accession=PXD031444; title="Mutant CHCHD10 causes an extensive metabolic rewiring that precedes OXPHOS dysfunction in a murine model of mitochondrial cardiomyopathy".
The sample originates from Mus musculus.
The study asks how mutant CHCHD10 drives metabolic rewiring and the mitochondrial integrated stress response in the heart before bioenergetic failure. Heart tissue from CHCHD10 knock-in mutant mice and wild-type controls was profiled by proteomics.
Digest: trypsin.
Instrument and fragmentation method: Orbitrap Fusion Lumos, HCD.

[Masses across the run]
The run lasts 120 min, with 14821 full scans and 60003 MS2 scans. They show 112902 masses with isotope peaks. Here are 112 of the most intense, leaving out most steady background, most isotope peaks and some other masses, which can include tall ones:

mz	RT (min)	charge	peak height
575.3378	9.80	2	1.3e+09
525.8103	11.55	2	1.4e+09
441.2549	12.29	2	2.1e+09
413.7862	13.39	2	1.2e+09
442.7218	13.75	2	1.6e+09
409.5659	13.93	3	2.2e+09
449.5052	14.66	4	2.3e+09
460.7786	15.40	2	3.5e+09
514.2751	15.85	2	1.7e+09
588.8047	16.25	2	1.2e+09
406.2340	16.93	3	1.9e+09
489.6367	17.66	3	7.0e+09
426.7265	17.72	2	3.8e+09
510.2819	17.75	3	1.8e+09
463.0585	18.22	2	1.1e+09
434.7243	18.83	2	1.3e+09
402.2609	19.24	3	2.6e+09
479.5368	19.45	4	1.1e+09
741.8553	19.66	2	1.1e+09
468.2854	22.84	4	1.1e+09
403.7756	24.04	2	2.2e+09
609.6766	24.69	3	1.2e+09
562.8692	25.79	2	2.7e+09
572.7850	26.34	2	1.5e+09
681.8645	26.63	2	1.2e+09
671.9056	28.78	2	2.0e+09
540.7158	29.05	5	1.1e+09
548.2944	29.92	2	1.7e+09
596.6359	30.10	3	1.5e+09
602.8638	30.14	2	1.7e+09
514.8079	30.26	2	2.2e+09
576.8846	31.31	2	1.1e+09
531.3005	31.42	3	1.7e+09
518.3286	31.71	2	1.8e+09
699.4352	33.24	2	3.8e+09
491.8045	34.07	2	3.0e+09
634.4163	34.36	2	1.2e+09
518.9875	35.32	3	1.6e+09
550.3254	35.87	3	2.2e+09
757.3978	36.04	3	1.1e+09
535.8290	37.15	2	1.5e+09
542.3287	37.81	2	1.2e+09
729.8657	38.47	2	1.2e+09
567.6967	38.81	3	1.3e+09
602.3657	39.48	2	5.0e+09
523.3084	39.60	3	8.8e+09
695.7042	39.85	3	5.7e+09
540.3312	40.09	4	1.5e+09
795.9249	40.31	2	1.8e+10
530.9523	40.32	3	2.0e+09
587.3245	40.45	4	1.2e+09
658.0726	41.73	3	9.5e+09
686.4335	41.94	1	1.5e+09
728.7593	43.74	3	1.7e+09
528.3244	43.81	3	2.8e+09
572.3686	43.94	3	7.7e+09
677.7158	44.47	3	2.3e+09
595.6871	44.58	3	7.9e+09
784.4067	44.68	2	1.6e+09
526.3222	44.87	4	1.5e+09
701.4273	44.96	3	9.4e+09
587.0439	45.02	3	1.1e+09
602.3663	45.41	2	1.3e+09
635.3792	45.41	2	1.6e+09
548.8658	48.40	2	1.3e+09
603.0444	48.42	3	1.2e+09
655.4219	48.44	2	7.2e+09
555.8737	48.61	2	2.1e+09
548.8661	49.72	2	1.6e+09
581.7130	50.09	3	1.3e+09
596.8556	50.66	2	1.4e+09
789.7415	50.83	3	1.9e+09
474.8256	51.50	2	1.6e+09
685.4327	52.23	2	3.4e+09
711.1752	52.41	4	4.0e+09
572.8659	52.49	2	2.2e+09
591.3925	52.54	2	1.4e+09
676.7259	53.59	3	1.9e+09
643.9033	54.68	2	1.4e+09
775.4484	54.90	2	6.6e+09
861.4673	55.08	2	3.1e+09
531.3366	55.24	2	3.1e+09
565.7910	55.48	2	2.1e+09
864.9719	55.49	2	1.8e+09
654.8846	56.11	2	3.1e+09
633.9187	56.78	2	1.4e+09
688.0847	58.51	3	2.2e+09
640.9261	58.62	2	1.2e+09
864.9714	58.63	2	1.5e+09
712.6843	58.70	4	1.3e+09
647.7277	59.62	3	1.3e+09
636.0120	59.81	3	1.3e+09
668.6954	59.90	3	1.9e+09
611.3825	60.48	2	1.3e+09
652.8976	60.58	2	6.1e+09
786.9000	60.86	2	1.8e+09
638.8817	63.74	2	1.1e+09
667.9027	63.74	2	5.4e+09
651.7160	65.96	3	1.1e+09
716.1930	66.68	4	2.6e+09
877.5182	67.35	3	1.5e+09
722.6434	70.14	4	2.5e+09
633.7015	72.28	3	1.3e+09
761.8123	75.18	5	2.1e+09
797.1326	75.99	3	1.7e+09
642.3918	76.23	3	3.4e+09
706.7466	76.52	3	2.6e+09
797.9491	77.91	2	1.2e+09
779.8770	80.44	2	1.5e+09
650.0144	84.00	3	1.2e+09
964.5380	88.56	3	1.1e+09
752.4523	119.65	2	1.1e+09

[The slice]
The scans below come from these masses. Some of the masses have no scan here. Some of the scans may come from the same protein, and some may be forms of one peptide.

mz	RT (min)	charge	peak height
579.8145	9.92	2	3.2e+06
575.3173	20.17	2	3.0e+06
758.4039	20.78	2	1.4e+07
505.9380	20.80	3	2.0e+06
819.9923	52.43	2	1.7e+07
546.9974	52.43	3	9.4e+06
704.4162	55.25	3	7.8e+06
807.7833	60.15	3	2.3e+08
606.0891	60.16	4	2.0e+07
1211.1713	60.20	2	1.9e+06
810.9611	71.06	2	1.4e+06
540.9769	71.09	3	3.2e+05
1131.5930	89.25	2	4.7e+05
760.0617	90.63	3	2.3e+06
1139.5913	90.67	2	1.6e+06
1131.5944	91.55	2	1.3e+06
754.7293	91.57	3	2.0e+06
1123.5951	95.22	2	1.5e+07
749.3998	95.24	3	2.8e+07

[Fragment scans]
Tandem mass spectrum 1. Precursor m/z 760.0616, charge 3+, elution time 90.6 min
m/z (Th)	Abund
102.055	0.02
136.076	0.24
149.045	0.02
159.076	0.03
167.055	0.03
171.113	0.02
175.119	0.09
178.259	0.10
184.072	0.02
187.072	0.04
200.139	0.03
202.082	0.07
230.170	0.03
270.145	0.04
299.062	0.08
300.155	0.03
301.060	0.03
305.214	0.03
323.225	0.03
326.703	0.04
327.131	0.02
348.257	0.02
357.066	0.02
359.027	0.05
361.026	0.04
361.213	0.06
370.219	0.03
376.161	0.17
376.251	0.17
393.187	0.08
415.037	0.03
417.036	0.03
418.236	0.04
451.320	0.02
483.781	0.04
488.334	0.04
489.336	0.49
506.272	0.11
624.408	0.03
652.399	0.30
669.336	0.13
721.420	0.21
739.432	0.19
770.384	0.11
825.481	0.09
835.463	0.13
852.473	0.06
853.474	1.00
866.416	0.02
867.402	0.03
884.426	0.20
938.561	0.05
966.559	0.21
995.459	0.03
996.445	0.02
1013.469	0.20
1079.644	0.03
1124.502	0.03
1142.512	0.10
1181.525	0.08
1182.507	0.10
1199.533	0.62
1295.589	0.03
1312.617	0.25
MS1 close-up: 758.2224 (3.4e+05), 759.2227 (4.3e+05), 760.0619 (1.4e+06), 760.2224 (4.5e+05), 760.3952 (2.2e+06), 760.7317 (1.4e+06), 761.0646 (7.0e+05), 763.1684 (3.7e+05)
What each peak is:
- y1 +R, 175.119
- y2 +W(diox), 393.187
- y3 +L, 506.272
- y4 +Y, 669.336
- y5 +T, 770.384
- y6 +N, 884.426
- y7 +E, 1013.469
- y8 +E, 1142.512
- y9 +G, 1199.533
- y10 +L, 1312.617
- b1 +(tmtpro)-A, 376.251
- b2 +L, 489.336
- b3 +Y, 652.399
- b4 +S, 739.432
- b5 +N, 853.474
- b6 +I, 966.559
- b7 +L, 1079.644
- y2-NH3, 376.161
- y6-H2O, 866.416
- y6-NH3, 867.402
- y7-H2O, 995.459
- y7-NH3, 996.445
- y8-H2O, 1124.502
- y9-H2O, 1181.525
- y9-NH3, 1182.507
- y10-NH3, 1295.589
- b4-H2O, 721.420
- b5-H2O, 835.463
- a1, 348.257
- a3, 624.408
- a5, 825.481
- a6, 938.561
- int GE-CO, 159.076
- int LG, 171.113
- int SN-H2O, 184.072
- int GE, 187.072
- int SN, 202.082
- int LGE, 300.155
- E immonium, 102.055
- Y immonium, 136.076
- cleaved tag, 305.214
Call: (tmtpro)-ALYSNILGEENTYLW(diox)R (highly likely)
From: Solute carrier family 25 member 3 (Slc25a3, Q8VEM8)

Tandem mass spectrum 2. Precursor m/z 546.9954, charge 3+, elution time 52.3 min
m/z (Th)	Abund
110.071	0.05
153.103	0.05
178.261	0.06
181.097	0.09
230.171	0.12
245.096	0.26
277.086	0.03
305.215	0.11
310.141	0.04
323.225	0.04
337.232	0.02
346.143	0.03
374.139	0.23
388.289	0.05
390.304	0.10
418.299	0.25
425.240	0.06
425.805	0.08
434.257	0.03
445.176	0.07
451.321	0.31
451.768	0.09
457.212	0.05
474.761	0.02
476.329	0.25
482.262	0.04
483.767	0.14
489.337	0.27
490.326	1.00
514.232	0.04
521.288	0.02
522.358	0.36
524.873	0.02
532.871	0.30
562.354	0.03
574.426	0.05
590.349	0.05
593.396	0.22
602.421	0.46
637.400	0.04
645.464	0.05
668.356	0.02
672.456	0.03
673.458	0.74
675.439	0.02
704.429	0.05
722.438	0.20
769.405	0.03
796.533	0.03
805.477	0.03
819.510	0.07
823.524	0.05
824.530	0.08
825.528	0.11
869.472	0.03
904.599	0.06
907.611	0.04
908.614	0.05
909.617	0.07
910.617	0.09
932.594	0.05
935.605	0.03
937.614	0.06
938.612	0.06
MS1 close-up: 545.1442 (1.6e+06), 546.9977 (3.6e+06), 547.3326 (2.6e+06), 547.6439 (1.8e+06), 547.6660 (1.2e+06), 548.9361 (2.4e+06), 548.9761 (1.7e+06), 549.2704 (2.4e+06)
What each peak is:
- y1 +K(tmtpro), 451.321
- y2 +A, 522.358
- y3 +A, 593.396
- y4 +E, 722.438
- y5 +M(ox), 869.472
- y6++ +P, 483.767
- b1 +(tmtpro)-I, 418.299
- b2 +A, 489.337
- b3 +L, 602.421
- b4 +A, 673.458
- y4-H2O, 704.429
- y5-CH4SO, 805.477
- y6-CH4SO++, 451.768
- y6-H2O++, 474.761
- a1, 390.304
- a3, 574.426
- a4, 645.464
- int PM(ox), 245.096
- int M(ox)E, 277.086
- int PM(ox)E, 374.139
- int APM(ox)E, 445.176
- cleaved tag, 305.215
Call: (tmtpro)-IALAPM(ox)EAAK(tmtpro) (almost certain)
From: Solute carrier family 25 member 3 (Slc25a3, Q8VEM8)

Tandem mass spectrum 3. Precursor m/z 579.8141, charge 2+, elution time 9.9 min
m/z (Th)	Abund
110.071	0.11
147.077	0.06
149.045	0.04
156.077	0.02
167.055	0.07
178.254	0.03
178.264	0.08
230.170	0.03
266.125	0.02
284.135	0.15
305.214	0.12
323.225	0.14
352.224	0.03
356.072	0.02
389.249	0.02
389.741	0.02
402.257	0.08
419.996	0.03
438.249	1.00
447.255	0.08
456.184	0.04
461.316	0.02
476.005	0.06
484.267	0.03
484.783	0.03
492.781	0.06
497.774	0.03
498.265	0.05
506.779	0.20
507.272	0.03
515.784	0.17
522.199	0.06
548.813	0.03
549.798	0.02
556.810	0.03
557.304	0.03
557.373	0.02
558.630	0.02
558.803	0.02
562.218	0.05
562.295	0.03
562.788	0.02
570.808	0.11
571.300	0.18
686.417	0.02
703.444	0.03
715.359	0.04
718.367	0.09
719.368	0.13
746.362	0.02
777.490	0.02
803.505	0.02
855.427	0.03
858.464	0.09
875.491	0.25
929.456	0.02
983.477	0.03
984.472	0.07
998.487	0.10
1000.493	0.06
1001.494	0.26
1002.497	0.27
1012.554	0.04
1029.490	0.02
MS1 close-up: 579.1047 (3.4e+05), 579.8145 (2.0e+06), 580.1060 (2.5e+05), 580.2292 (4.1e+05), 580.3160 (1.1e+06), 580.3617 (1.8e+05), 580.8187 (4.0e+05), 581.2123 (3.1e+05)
What each peak is:
- y1 +Q, 147.077
- y2 +H, 284.135
- y4 +GD, 456.184
- b1 +(tmtpro)-R, 461.316
- b3 +LE, 703.444
- b5 +GD, 875.491
- b5++, 438.249
- b6 +H, 1012.554
- b6++, 506.779
- y2-H2O, 266.125
- b2-NH3, 557.373
- b3-NH3, 686.417
- b5-NH3, 858.464
- b6-H2O++, 497.774
- b6-NH3++, 498.265
- precursor-H2O++, 570.808
- precursor-NH3++, 571.300
- H immonium, 110.071
- cleaved tag, 305.214
Call: (tmtpro)-RLEGDHQ (about even) / (tmtpro)-RIEGDHQ (less likely)
From: Alpha-actinin-3 (Actn3, O88990) (or a close relative)

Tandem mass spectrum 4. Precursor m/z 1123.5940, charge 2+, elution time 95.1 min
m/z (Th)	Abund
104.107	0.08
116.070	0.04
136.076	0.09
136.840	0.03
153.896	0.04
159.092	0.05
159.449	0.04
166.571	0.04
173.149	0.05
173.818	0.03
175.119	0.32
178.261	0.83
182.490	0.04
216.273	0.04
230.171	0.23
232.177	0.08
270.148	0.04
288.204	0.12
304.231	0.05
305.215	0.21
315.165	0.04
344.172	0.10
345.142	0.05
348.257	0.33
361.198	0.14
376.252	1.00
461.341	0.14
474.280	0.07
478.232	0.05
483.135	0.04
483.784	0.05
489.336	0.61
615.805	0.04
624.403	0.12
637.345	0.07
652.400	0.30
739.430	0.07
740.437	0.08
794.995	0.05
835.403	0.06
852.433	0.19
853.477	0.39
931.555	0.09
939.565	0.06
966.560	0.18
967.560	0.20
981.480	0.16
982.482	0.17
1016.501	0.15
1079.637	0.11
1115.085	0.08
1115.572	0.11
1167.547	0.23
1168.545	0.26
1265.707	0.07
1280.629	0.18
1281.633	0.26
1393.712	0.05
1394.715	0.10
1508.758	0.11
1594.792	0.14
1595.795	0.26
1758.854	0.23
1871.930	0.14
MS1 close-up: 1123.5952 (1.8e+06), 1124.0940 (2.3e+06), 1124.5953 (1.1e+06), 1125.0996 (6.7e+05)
Against scan 1, the neutral mass is about 31.99 Da lighter. Recurring here: scan 1's b1, b2, b3, b4, b5, b6, b7 and y1. Moved by the same mass: that scan's y2 to 361.198, y3 to 474.280, y4 to 637.345, y6 to 852.433, y7 to 981.480.
What each peak is:
- y1 +R, 175.119
- y2 +W, 361.198
- y3 +L, 474.280
- y4 +Y, 637.345
- y6 +NT, 852.433
- y7 +E, 981.480
- y9 +GE, 1167.547
- y10 +L, 1280.629
- y11 +I, 1393.712
- y13 +SN, 1594.792
- b1 +(tmtpro)-A, 376.252
- b2 +L, 489.336
- b3 +Y, 652.400
- b4 +S, 739.430
- b5 +N, 853.477
- b6 +I, 966.560
- b7 +L, 1079.637
- b9 +GE, 1265.707
- y2-NH3, 344.172
- y6-NH3, 835.403
- a1, 348.257
- a2, 461.341
- a3, 624.403
- precursor-NH3++, 1115.085
- int SNI, 315.165
- int ENT, 345.142
- int LYSN, 478.232
- Y immonium, 136.076
- W immonium, 159.092
- cleaved tag, 305.215
- b6 M+1, 967.560
- y7 M+1, 982.482
- y9 M+1, 1168.545
- y10 M+1, 1281.633
- y13 M+1, 1595.795
Call: (tmtpro)-ALYSNILGEENTYLWR (almost certain)
From: Solute carrier family 25 member 3 (Slc25a3, Q8VEM8)

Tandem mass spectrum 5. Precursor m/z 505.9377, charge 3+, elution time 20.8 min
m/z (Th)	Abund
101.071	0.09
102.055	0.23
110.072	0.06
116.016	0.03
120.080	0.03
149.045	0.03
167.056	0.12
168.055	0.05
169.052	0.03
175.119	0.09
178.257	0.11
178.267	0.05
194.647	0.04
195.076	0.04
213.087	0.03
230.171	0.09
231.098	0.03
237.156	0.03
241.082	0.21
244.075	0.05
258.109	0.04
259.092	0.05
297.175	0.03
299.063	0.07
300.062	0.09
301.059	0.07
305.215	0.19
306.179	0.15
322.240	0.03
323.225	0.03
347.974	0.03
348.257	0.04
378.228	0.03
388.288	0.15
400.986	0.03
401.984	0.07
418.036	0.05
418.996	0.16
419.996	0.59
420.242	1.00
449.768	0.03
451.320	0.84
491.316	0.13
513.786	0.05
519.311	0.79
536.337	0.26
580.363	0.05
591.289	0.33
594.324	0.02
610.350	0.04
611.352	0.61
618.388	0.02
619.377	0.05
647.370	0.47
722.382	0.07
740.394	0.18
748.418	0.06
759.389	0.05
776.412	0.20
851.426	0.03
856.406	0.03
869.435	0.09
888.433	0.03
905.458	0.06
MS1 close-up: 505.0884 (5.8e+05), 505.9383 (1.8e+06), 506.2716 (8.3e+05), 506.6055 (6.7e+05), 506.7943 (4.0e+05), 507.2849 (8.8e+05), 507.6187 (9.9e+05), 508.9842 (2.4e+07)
What each peak is:
- y1 +K(tmtpro), 451.320
- y2 +C(cam), 611.352
- y2++, 306.179
- y3 +E, 740.394
- y4 +E, 869.435
- b1 +(tmtpro)-D, 420.242
- b2 +V, 519.311
- b3 +Q, 647.370
- b4 +E, 776.412
- b5 +E, 905.458
- y2-NH3, 594.324
- y3-H2O, 722.382
- y4-H2O, 851.426
- b4-NH3, 759.389
- b5-NH3, 888.433
- a2, 491.316
- a3, 619.377
- a4, 748.418
- int EE-CO, 231.098
- int EE-H2O, 241.082
- int QE, 258.109
- int EE, 259.092
- Q immonium, 101.071
- E immonium, 102.055
- cleaved tag, 305.215
Call: (tmtpro)-DVQEEC(cam)K(tmtpro) (almost certain)
From: Oxaloacetate tautomerase FAHD1, mitochondrial (Fahd1, Q8R0F8)

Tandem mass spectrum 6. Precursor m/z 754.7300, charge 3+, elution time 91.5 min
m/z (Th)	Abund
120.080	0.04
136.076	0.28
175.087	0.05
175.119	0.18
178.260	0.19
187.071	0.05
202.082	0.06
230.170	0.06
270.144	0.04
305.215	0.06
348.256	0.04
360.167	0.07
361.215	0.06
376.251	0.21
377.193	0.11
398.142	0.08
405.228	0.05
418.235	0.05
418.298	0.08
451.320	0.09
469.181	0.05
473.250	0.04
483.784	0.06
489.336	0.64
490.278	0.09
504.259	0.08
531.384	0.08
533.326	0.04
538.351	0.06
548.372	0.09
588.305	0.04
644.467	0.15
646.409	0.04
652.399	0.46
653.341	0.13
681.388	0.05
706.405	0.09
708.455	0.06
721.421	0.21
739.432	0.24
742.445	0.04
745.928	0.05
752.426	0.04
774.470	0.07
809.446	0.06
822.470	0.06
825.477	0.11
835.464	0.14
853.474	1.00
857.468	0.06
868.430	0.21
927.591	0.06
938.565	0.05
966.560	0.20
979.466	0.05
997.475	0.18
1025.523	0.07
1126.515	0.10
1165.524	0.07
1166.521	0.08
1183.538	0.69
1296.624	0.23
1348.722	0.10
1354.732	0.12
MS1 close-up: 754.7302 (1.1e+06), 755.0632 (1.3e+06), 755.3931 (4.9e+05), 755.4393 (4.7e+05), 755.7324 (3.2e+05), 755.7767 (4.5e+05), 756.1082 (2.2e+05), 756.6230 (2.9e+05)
Relative to scan 4, the neutral mass is about 15.99 Da heavier. Recurring here: that scan's b1, b2, b3, b4, b5, b6 and y1. Moved by the same mass: that scan's y2 to 377.193, y3 to 490.278, y4 to 653.341, y6 to 868.430, y7 to 997.475.
What each peak is:
- y1 +R, 175.119
- y2 +W(ox), 377.193
- y3 +L, 490.278
- y4 +Y, 653.341
- y6 +NT, 868.430
- y7 +E, 997.475
- y8 +E, 1126.515
- y9 +G, 1183.538
- y10 +L, 1296.624
- b1 +(tmtpro)-A, 376.251
- b2 +L, 489.336
- b3 +Y, 652.399
- b4 +S, 739.432
- b5 +N, 853.474
- b6 +I, 966.560
- y2-NH3, 360.167
- y3-NH3, 473.250
- y7-H2O, 979.466
- y9-H2O, 1165.524
- y9-NH3, 1166.521
- b4-H2O, 721.421
- b5-H2O, 835.464
- a1, 348.256
- a5, 825.477
- a6, 938.565
- int GE, 187.071
- int SN, 202.082
- Y immonium, 136.076
- cleaved tag, 305.215
Call: (tmtpro)-ALYSNILGEENTYLW(ox)R (highly likely)
From: Solute carrier family 25 member 3 (Slc25a3, Q8VEM8)

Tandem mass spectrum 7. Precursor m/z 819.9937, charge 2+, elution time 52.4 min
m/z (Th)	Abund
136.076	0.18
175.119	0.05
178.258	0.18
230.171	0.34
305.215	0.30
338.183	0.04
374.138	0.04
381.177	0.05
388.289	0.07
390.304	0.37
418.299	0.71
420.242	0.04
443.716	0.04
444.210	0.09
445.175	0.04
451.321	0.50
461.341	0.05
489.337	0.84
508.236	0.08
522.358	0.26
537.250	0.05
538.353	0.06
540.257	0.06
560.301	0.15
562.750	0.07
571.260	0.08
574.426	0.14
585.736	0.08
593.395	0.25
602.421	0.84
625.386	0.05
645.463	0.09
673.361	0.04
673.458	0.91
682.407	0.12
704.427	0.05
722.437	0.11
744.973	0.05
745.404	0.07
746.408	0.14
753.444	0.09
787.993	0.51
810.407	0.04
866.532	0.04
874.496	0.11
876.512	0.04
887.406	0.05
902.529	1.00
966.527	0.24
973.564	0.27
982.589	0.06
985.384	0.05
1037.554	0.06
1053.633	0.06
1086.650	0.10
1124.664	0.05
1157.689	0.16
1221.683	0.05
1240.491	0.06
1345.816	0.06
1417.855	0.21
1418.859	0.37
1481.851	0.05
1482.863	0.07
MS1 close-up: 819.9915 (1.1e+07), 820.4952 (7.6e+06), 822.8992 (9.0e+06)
Same neutral mass as scan 2, in a different charge state and at about the same time. Recurring here: that scan's b1, b2, b3, b4, y1, y2, y3 and y4.
What each peak is:
- y1 +K(tmtpro), 451.321
- y2 +A, 522.358
- y3 +A, 593.395
- y4 +E, 722.437
- y6 +PM(ox), 966.527
- y9 +ALA, 1221.683
- b1 +(tmtpro)-I, 418.299
- b2 +A, 489.337
- b3 +L, 602.421
- b4 +A, 673.458
- y4-H2O, 704.427
- y6-CH4SO, 902.529
- y7-CH4SO, 973.564
- y8-CH4SO, 1086.650
- y9-CH4SO, 1157.689
- b7-CH4SO, 982.589
- b8-CH4SO, 1053.633
- b9-CH4SO, 1124.664
- a1, 390.304
- a2, 461.341
- a3, 574.426
- a4, 645.463
- precursor-CH4SO++, 787.993
- int PM(ox)E, 374.138
- int APM(ox)E, 445.175
- cleaved tag, 305.215
Call: (tmtpro)-IALAPM(ox)EAAK(tmtpro) (highly likely) / (tmtpro)-IALAP(ox)MEAAK(tmtpro) (less likely)
From: Solute carrier family 25 member 3 (Slc25a3, Q8VEM8)

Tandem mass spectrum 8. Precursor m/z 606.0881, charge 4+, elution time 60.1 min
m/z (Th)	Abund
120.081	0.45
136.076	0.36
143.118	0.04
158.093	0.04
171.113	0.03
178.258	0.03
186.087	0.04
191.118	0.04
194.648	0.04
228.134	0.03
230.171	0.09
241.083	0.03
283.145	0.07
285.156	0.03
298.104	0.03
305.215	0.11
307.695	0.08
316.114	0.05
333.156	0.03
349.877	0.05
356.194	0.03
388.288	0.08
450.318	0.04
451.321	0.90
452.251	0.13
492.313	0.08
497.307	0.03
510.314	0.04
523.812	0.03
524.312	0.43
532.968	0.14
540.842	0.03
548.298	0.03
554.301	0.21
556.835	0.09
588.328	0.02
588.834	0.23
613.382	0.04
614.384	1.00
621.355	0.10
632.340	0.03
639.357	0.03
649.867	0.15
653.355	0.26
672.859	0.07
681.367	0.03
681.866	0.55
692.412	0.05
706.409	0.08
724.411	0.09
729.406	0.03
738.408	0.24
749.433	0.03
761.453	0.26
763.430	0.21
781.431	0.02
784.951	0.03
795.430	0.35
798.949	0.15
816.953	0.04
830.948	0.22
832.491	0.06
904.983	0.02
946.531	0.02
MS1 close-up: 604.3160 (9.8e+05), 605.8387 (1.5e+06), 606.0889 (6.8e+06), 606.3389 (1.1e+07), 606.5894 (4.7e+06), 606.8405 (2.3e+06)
What each peak is:
- y1 +K(tmtpro), 451.321
- y2 +Y, 614.384
- y2++, 307.695
- y3 +F, 761.453
- y4 +A, 832.491
- y5 +N, 946.531
- b1 +(tmtpro)-M(ox), 452.251
- b3++ +YK(tmtpro), 524.312
- b4++ +E, 588.834
- b5++ +E, 653.355
- b6++ +G, 681.866
- b7++ +L, 738.408
- b8++ +N, 795.430
- b9++ +A, 830.948
- b6-H2O++, 672.859
- b7-H2O++, 729.406
- int GL-CO, 143.118
- int NA-CO, 158.093
- int GL, 171.113
- int NA, 186.087
- int LN, 228.134
- int GLN, 285.156
- int EEG-H2O, 298.104
- int EEG, 316.114
- int NAF, 333.156
- int GLNA, 356.194
- F immonium, 120.081
- Y immonium, 136.076
- cleaved tag, 305.215
Call: (tmtpro)-M(ox)YK(tmtpro)EEGLNAFYK(tmtpro) (almost certain)
From: Solute carrier family 25 member 3 (Slc25a3, Q8VEM8)

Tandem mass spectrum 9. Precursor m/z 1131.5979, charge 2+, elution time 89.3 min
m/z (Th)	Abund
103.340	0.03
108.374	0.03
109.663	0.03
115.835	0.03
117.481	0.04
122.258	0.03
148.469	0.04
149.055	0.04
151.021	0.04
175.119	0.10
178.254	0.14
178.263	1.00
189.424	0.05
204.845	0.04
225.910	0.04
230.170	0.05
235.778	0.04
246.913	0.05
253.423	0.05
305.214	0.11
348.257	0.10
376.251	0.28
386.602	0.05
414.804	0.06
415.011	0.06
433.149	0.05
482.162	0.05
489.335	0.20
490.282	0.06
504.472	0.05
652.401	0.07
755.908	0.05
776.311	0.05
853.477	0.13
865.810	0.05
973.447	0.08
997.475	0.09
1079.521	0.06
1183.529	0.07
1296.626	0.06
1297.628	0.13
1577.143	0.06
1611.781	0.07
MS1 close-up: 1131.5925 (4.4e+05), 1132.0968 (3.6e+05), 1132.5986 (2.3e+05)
Same neutral mass as scan 6, in a different charge state, but 2 min earlier. Shared peaks include that scan's b2, b3, b5, y1, y3, y7, y9 and y10.
What each peak is:
- y1 +R, 175.119
- y3 +LW(ox), 490.282
- y7, 997.475
- y9 +GE, 1183.529
- y10 +L, 1296.626
- b1 +(tmtpro)-A, 376.251
- b2 +L, 489.335
- b3 +Y, 652.401
- b5 +SN, 853.477
- a1, 348.257
- cleaved tag, 305.214
Call: (tmtpro)-ALYSNILGEENTYLW(ox)R (more likely than not)
From: Solute carrier family 25 member 3 (Slc25a3, Q8VEM8), if the peptide is right

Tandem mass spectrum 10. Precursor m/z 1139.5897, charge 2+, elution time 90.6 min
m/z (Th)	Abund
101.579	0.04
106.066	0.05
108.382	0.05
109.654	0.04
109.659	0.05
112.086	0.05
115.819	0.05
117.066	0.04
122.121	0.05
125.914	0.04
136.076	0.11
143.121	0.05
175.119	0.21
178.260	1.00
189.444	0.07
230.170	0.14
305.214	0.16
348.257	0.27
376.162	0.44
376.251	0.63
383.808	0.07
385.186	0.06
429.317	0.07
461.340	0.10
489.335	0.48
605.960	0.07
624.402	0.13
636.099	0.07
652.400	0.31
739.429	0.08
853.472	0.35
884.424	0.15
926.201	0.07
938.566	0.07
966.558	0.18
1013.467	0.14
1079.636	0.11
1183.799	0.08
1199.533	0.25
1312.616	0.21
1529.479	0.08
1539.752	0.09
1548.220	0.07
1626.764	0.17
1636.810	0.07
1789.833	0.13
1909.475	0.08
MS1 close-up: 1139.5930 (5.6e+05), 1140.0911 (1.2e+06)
The same neutral mass as scan 1, in a different charge state and at about the same time. Shared peaks include scan 1's b5, b6, b7, y1, y6, y7, y9 and y10.
What each peak is:
- y1 +R, 175.119
- y6, 884.424
- y7 +E, 1013.467
- y9 +GE, 1199.533
- y10 +L, 1312.616
- y12 +NI, 1539.752
- y13 +S, 1626.764
- y14 +Y, 1789.833
- b1 +(tmtpro)-A, 376.251
- b2 +L, 489.335
- b3 +Y, 652.400
- b4 +S, 739.429
- b5 +N, 853.472
- b6 +I, 966.558
- b7 +L, 1079.636
- y2-NH3, 376.162
- a1, 348.257
- a2, 461.340
- a3, 624.402
- a6, 938.566
- R-NH3 immonium, 112.086
- Y immonium, 136.076
- cleaved tag, 305.214
Call: (tmtpro)-ALYSNILGEENTYLW(diox)R (highly likely)
From: Solute carrier family 25 member 3 (Slc25a3, Q8VEM8)

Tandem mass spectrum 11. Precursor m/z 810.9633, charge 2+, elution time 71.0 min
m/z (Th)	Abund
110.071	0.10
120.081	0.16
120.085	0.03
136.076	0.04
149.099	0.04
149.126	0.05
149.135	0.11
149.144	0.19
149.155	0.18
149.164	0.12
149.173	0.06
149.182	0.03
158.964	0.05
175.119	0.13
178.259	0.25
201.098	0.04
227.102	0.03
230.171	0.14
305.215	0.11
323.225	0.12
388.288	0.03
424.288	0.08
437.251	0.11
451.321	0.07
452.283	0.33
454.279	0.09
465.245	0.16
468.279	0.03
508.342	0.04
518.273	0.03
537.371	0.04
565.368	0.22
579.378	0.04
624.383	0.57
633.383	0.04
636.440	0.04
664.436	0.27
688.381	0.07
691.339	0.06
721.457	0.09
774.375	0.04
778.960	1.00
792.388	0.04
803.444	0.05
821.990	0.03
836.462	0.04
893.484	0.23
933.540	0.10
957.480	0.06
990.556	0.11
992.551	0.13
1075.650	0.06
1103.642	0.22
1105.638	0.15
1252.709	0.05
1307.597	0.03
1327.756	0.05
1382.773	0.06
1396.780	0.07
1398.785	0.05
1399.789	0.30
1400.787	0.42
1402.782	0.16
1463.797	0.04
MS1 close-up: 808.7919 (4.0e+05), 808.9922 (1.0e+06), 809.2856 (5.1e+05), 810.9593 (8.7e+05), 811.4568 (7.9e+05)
What each peak is:
- y1 +R, 175.119
- y4 +PVM(ox), 518.273
- y6 +GI, 688.381
- y9 +GPD, 957.480
- b1 +(tmtpro)-F, 452.283
- b2 +L, 565.368
- b3 +V, 664.436
- b4 +G, 721.457
- b6 +PD, 933.540
- b7 +G, 990.556
- b8 +I, 1103.642
- y4-CH4SO, 454.279
- y6-CH4SO, 624.383
- y8-CH4SO, 836.462
- y9-CH4SO, 893.484
- y10-CH4SO, 992.551
- y11-CH4SO, 1105.638
- a1, 424.288
- a2, 537.371
- a3, 636.440
- a8, 1075.650
- precursor-CH4SO++, 778.960
- F immonium, 120.081
- cleaved tag, 305.215
Call: (tmtpro)-FLVGPDGIPVM(ox)R (almost certain)
From: Glutathione peroxidase 3 (Gpx3, P46412) (or a close relative)

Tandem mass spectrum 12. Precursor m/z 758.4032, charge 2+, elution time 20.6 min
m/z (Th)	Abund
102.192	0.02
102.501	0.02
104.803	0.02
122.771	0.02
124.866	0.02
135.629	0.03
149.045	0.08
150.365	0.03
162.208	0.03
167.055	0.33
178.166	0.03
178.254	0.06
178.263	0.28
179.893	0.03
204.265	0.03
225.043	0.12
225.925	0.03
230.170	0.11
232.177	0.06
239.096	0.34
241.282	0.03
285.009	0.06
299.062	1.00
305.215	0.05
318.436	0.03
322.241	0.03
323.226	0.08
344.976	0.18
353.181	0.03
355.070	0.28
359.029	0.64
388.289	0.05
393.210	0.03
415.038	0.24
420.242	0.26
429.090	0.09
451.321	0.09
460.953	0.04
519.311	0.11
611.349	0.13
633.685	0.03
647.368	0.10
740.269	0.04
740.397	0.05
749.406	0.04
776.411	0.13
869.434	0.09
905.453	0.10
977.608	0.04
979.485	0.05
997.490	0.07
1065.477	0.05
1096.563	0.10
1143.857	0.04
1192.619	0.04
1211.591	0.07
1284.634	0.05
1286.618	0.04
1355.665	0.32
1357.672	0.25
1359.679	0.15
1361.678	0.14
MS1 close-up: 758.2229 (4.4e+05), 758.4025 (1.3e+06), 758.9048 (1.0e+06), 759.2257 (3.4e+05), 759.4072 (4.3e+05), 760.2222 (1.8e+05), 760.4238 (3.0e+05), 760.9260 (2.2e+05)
The same neutral mass as scan 5, at another charge and at about the same time. Shared peaks include that scan's b2, b3, b4, b5, y1, y2, y3 and y4.
What each peak is:
- y1 +K(tmtpro), 451.321
- y2 +C(cam), 611.349
- y3 +E, 740.397
- y4 +E, 869.434
- y5 +Q, 997.490
- y6 +V, 1096.563
- b1 +(tmtpro)-D, 420.242
- b2 +V, 519.311
- b3 +Q, 647.368
- b4 +E, 776.411
- b5 +E, 905.453
- b6 +C(cam), 1065.477
- y5-H2O, 979.485
- precursor-H2O++, 749.406
- cleaved tag, 305.215
Call: (tmtpro)-DVQEEC(cam)K(tmtpro) (almost certain)
From: Oxaloacetate tautomerase FAHD1, mitochondrial (Fahd1, Q8R0F8)

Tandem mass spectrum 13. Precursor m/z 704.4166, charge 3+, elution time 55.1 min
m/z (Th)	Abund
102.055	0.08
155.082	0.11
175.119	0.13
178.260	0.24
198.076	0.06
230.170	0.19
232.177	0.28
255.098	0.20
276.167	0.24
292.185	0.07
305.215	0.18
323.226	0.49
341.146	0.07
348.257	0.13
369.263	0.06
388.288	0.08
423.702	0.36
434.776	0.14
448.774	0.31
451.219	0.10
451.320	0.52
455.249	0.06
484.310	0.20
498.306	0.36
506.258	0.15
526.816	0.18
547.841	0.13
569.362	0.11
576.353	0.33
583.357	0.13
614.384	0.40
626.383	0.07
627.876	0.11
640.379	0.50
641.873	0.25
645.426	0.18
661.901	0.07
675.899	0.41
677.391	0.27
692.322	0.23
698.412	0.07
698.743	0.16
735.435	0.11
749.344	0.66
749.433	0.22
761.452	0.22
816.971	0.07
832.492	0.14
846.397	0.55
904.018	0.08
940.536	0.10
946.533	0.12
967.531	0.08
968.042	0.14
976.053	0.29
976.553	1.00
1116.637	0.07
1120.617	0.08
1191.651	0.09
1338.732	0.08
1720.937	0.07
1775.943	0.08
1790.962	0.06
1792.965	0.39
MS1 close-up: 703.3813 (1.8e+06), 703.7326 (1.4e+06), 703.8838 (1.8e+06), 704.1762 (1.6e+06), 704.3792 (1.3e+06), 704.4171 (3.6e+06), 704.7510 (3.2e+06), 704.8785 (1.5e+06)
Against scan 8, this peptide measures about 310.10 Da lighter. The peaks in common include scan 8's y1, y2, y3, y4 and y5. Moved by the same mass, divided by the ion's charge: that scan's b3++ to 369.263 (b1++ here), b5++ to 498.306 (b3++ here), b6++ to 526.816 (b4++ here), b7++ to 583.357 (b5++ here), b8++ to 640.379 (b6++ here).
What each peak is:
- y1 +K(tmtpro), 451.320
- y2 +Y, 614.384
- y3 +F, 761.452
- y4 +A, 832.492
- y5 +N, 946.533
- y7 +GL, 1116.637
- b1++ +(tmtpro)-K(tmtpro), 369.263
- b3++ +EE, 498.306
- b4++ +G, 526.816
- b5++ +L, 583.357
- b6++ +N, 640.379
- b7++ +A, 675.899
- b8++ +F, 749.433
- precursor-H2O+++, 698.412
- precursor-NH3+++, 698.743
- E immonium, 102.055
- cleaved tag, 305.215
Call: (tmtpro)-K(tmtpro)EEGLNAFYK(tmtpro) (almost certain)
From: Solute carrier family 25 member 3 (Slc25a3, Q8VEM8)

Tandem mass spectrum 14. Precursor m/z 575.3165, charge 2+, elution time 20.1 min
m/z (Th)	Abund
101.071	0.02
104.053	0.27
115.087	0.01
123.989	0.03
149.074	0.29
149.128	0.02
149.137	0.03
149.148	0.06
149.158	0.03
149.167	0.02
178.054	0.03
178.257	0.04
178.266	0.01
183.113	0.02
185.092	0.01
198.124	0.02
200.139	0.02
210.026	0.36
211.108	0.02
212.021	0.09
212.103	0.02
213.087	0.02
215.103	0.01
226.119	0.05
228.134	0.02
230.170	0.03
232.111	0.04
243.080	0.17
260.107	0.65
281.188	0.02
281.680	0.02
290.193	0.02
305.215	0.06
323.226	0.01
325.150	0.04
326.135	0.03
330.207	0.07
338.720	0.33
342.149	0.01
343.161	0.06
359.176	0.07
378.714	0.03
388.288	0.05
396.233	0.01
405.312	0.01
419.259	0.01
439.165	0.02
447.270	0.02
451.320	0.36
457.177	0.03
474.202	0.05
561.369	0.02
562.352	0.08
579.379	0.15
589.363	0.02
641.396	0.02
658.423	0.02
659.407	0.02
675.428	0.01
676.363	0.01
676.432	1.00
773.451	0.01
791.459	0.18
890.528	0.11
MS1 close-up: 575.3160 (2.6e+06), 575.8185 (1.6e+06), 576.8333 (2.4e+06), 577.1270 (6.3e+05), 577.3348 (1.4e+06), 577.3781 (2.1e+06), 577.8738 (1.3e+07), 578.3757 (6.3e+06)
What each peak is:
- y1 +K(tmtpro), 451.320
- y2 +Q, 579.379
- y3 +P, 676.432
- y4 +D, 791.459
- y4++, 396.233
- y5 +V, 890.528
- b2 +MQ, 260.107
- b3 +V, 359.176
- b4 +D, 474.202
- y2-H2O, 561.369
- y2-NH3, 562.352
- y3-H2O, 658.423
- y3-NH3, 659.407
- y4-H2O, 773.451
- b2-NH3, 243.080
- b3-NH3, 342.149
- b4-NH3, 457.177
- a2, 232.111
- int DP-CO, 185.092
- int PQ-CO, 198.124
- int QV-CO, 200.139
- int DP, 213.087
- int VD, 215.103
- int PQ, 226.119
- int QV, 228.134
- int QVD, 343.161
- Q immonium, 101.071
- M immonium, 104.053
- cleaved tag, 305.215
Call: MQVDPQK(tmtpro) (almost certain)
From: Solute carrier family 25 member 3 (Slc25a3, Q8VEM8)

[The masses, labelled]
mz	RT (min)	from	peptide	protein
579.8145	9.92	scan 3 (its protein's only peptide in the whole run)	(tmtpro)-RLEGDHQ (I or L uncertain)	Actn3 (or a close relative) (rests on one peptide)
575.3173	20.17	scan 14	MQVDPQK(tmtpro)	Slc25a3
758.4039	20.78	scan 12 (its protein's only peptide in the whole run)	(tmtpro)-DVQEEC(cam)K(tmtpro)	Fahd1 (rests on one peptide)
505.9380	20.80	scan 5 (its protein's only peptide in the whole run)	(tmtpro)-DVQEEC(cam)K(tmtpro)	Fahd1 (rests on one peptide)
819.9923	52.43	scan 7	(tmtpro)-IALAPM(ox)EAAK(tmtpro) (site uncertain)	Slc25a3
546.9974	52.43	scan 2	(tmtpro)-IALAPM(ox)EAAK(tmtpro)	Slc25a3
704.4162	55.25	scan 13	(tmtpro)-K(tmtpro)EEGLNAFYK(tmtpro)	Slc25a3
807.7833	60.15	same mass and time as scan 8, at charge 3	(tmtpro)-M(ox)YK(tmtpro)EEGLNAFYK(tmtpro)	Slc25a3
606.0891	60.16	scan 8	(tmtpro)-M(ox)YK(tmtpro)EEGLNAFYK(tmtpro)	Slc25a3
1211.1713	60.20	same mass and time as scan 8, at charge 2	(tmtpro)-M(ox)YK(tmtpro)EEGLNAFYK(tmtpro)	Slc25a3
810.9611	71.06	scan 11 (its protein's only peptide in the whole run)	(tmtpro)-FLVGPDGIPVM(ox)R	Gpx3 (or a close relative) (rests on one peptide)
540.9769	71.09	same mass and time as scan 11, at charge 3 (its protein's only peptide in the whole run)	(tmtpro)-FLVGPDGIPVM(ox)R	Gpx3 (or a close relative) (rests on one peptide)
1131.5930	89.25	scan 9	(tmtpro)-ALYSNILGEENTYLW(ox)R (uncertain)	Slc25a3, if the peptide is right
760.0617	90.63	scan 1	(tmtpro)-ALYSNILGEENTYLW(diox)R	Slc25a3
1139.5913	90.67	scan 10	(tmtpro)-ALYSNILGEENTYLW(diox)R	Slc25a3
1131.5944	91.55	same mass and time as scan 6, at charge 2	(tmtpro)-ALYSNILGEENTYLW(ox)R	Slc25a3
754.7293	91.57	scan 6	(tmtpro)-ALYSNILGEENTYLW(ox)R	Slc25a3
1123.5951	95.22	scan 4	(tmtpro)-ALYSNILGEENTYLWR	Slc25a3
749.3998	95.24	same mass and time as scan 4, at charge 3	(tmtpro)-ALYSNILGEENTYLWR	Slc25a3

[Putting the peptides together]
- Scans 1, 2, 4, 6, 7, 8, 10, 13 and 14: 5 peptides of Solute carrier family 25 member 3 (Slc25a3, Q8VEM8). These scans cover residues 88-94, 141-156, 173-182 and 202-213 of its 357 residues. Scan 9 may belong here too.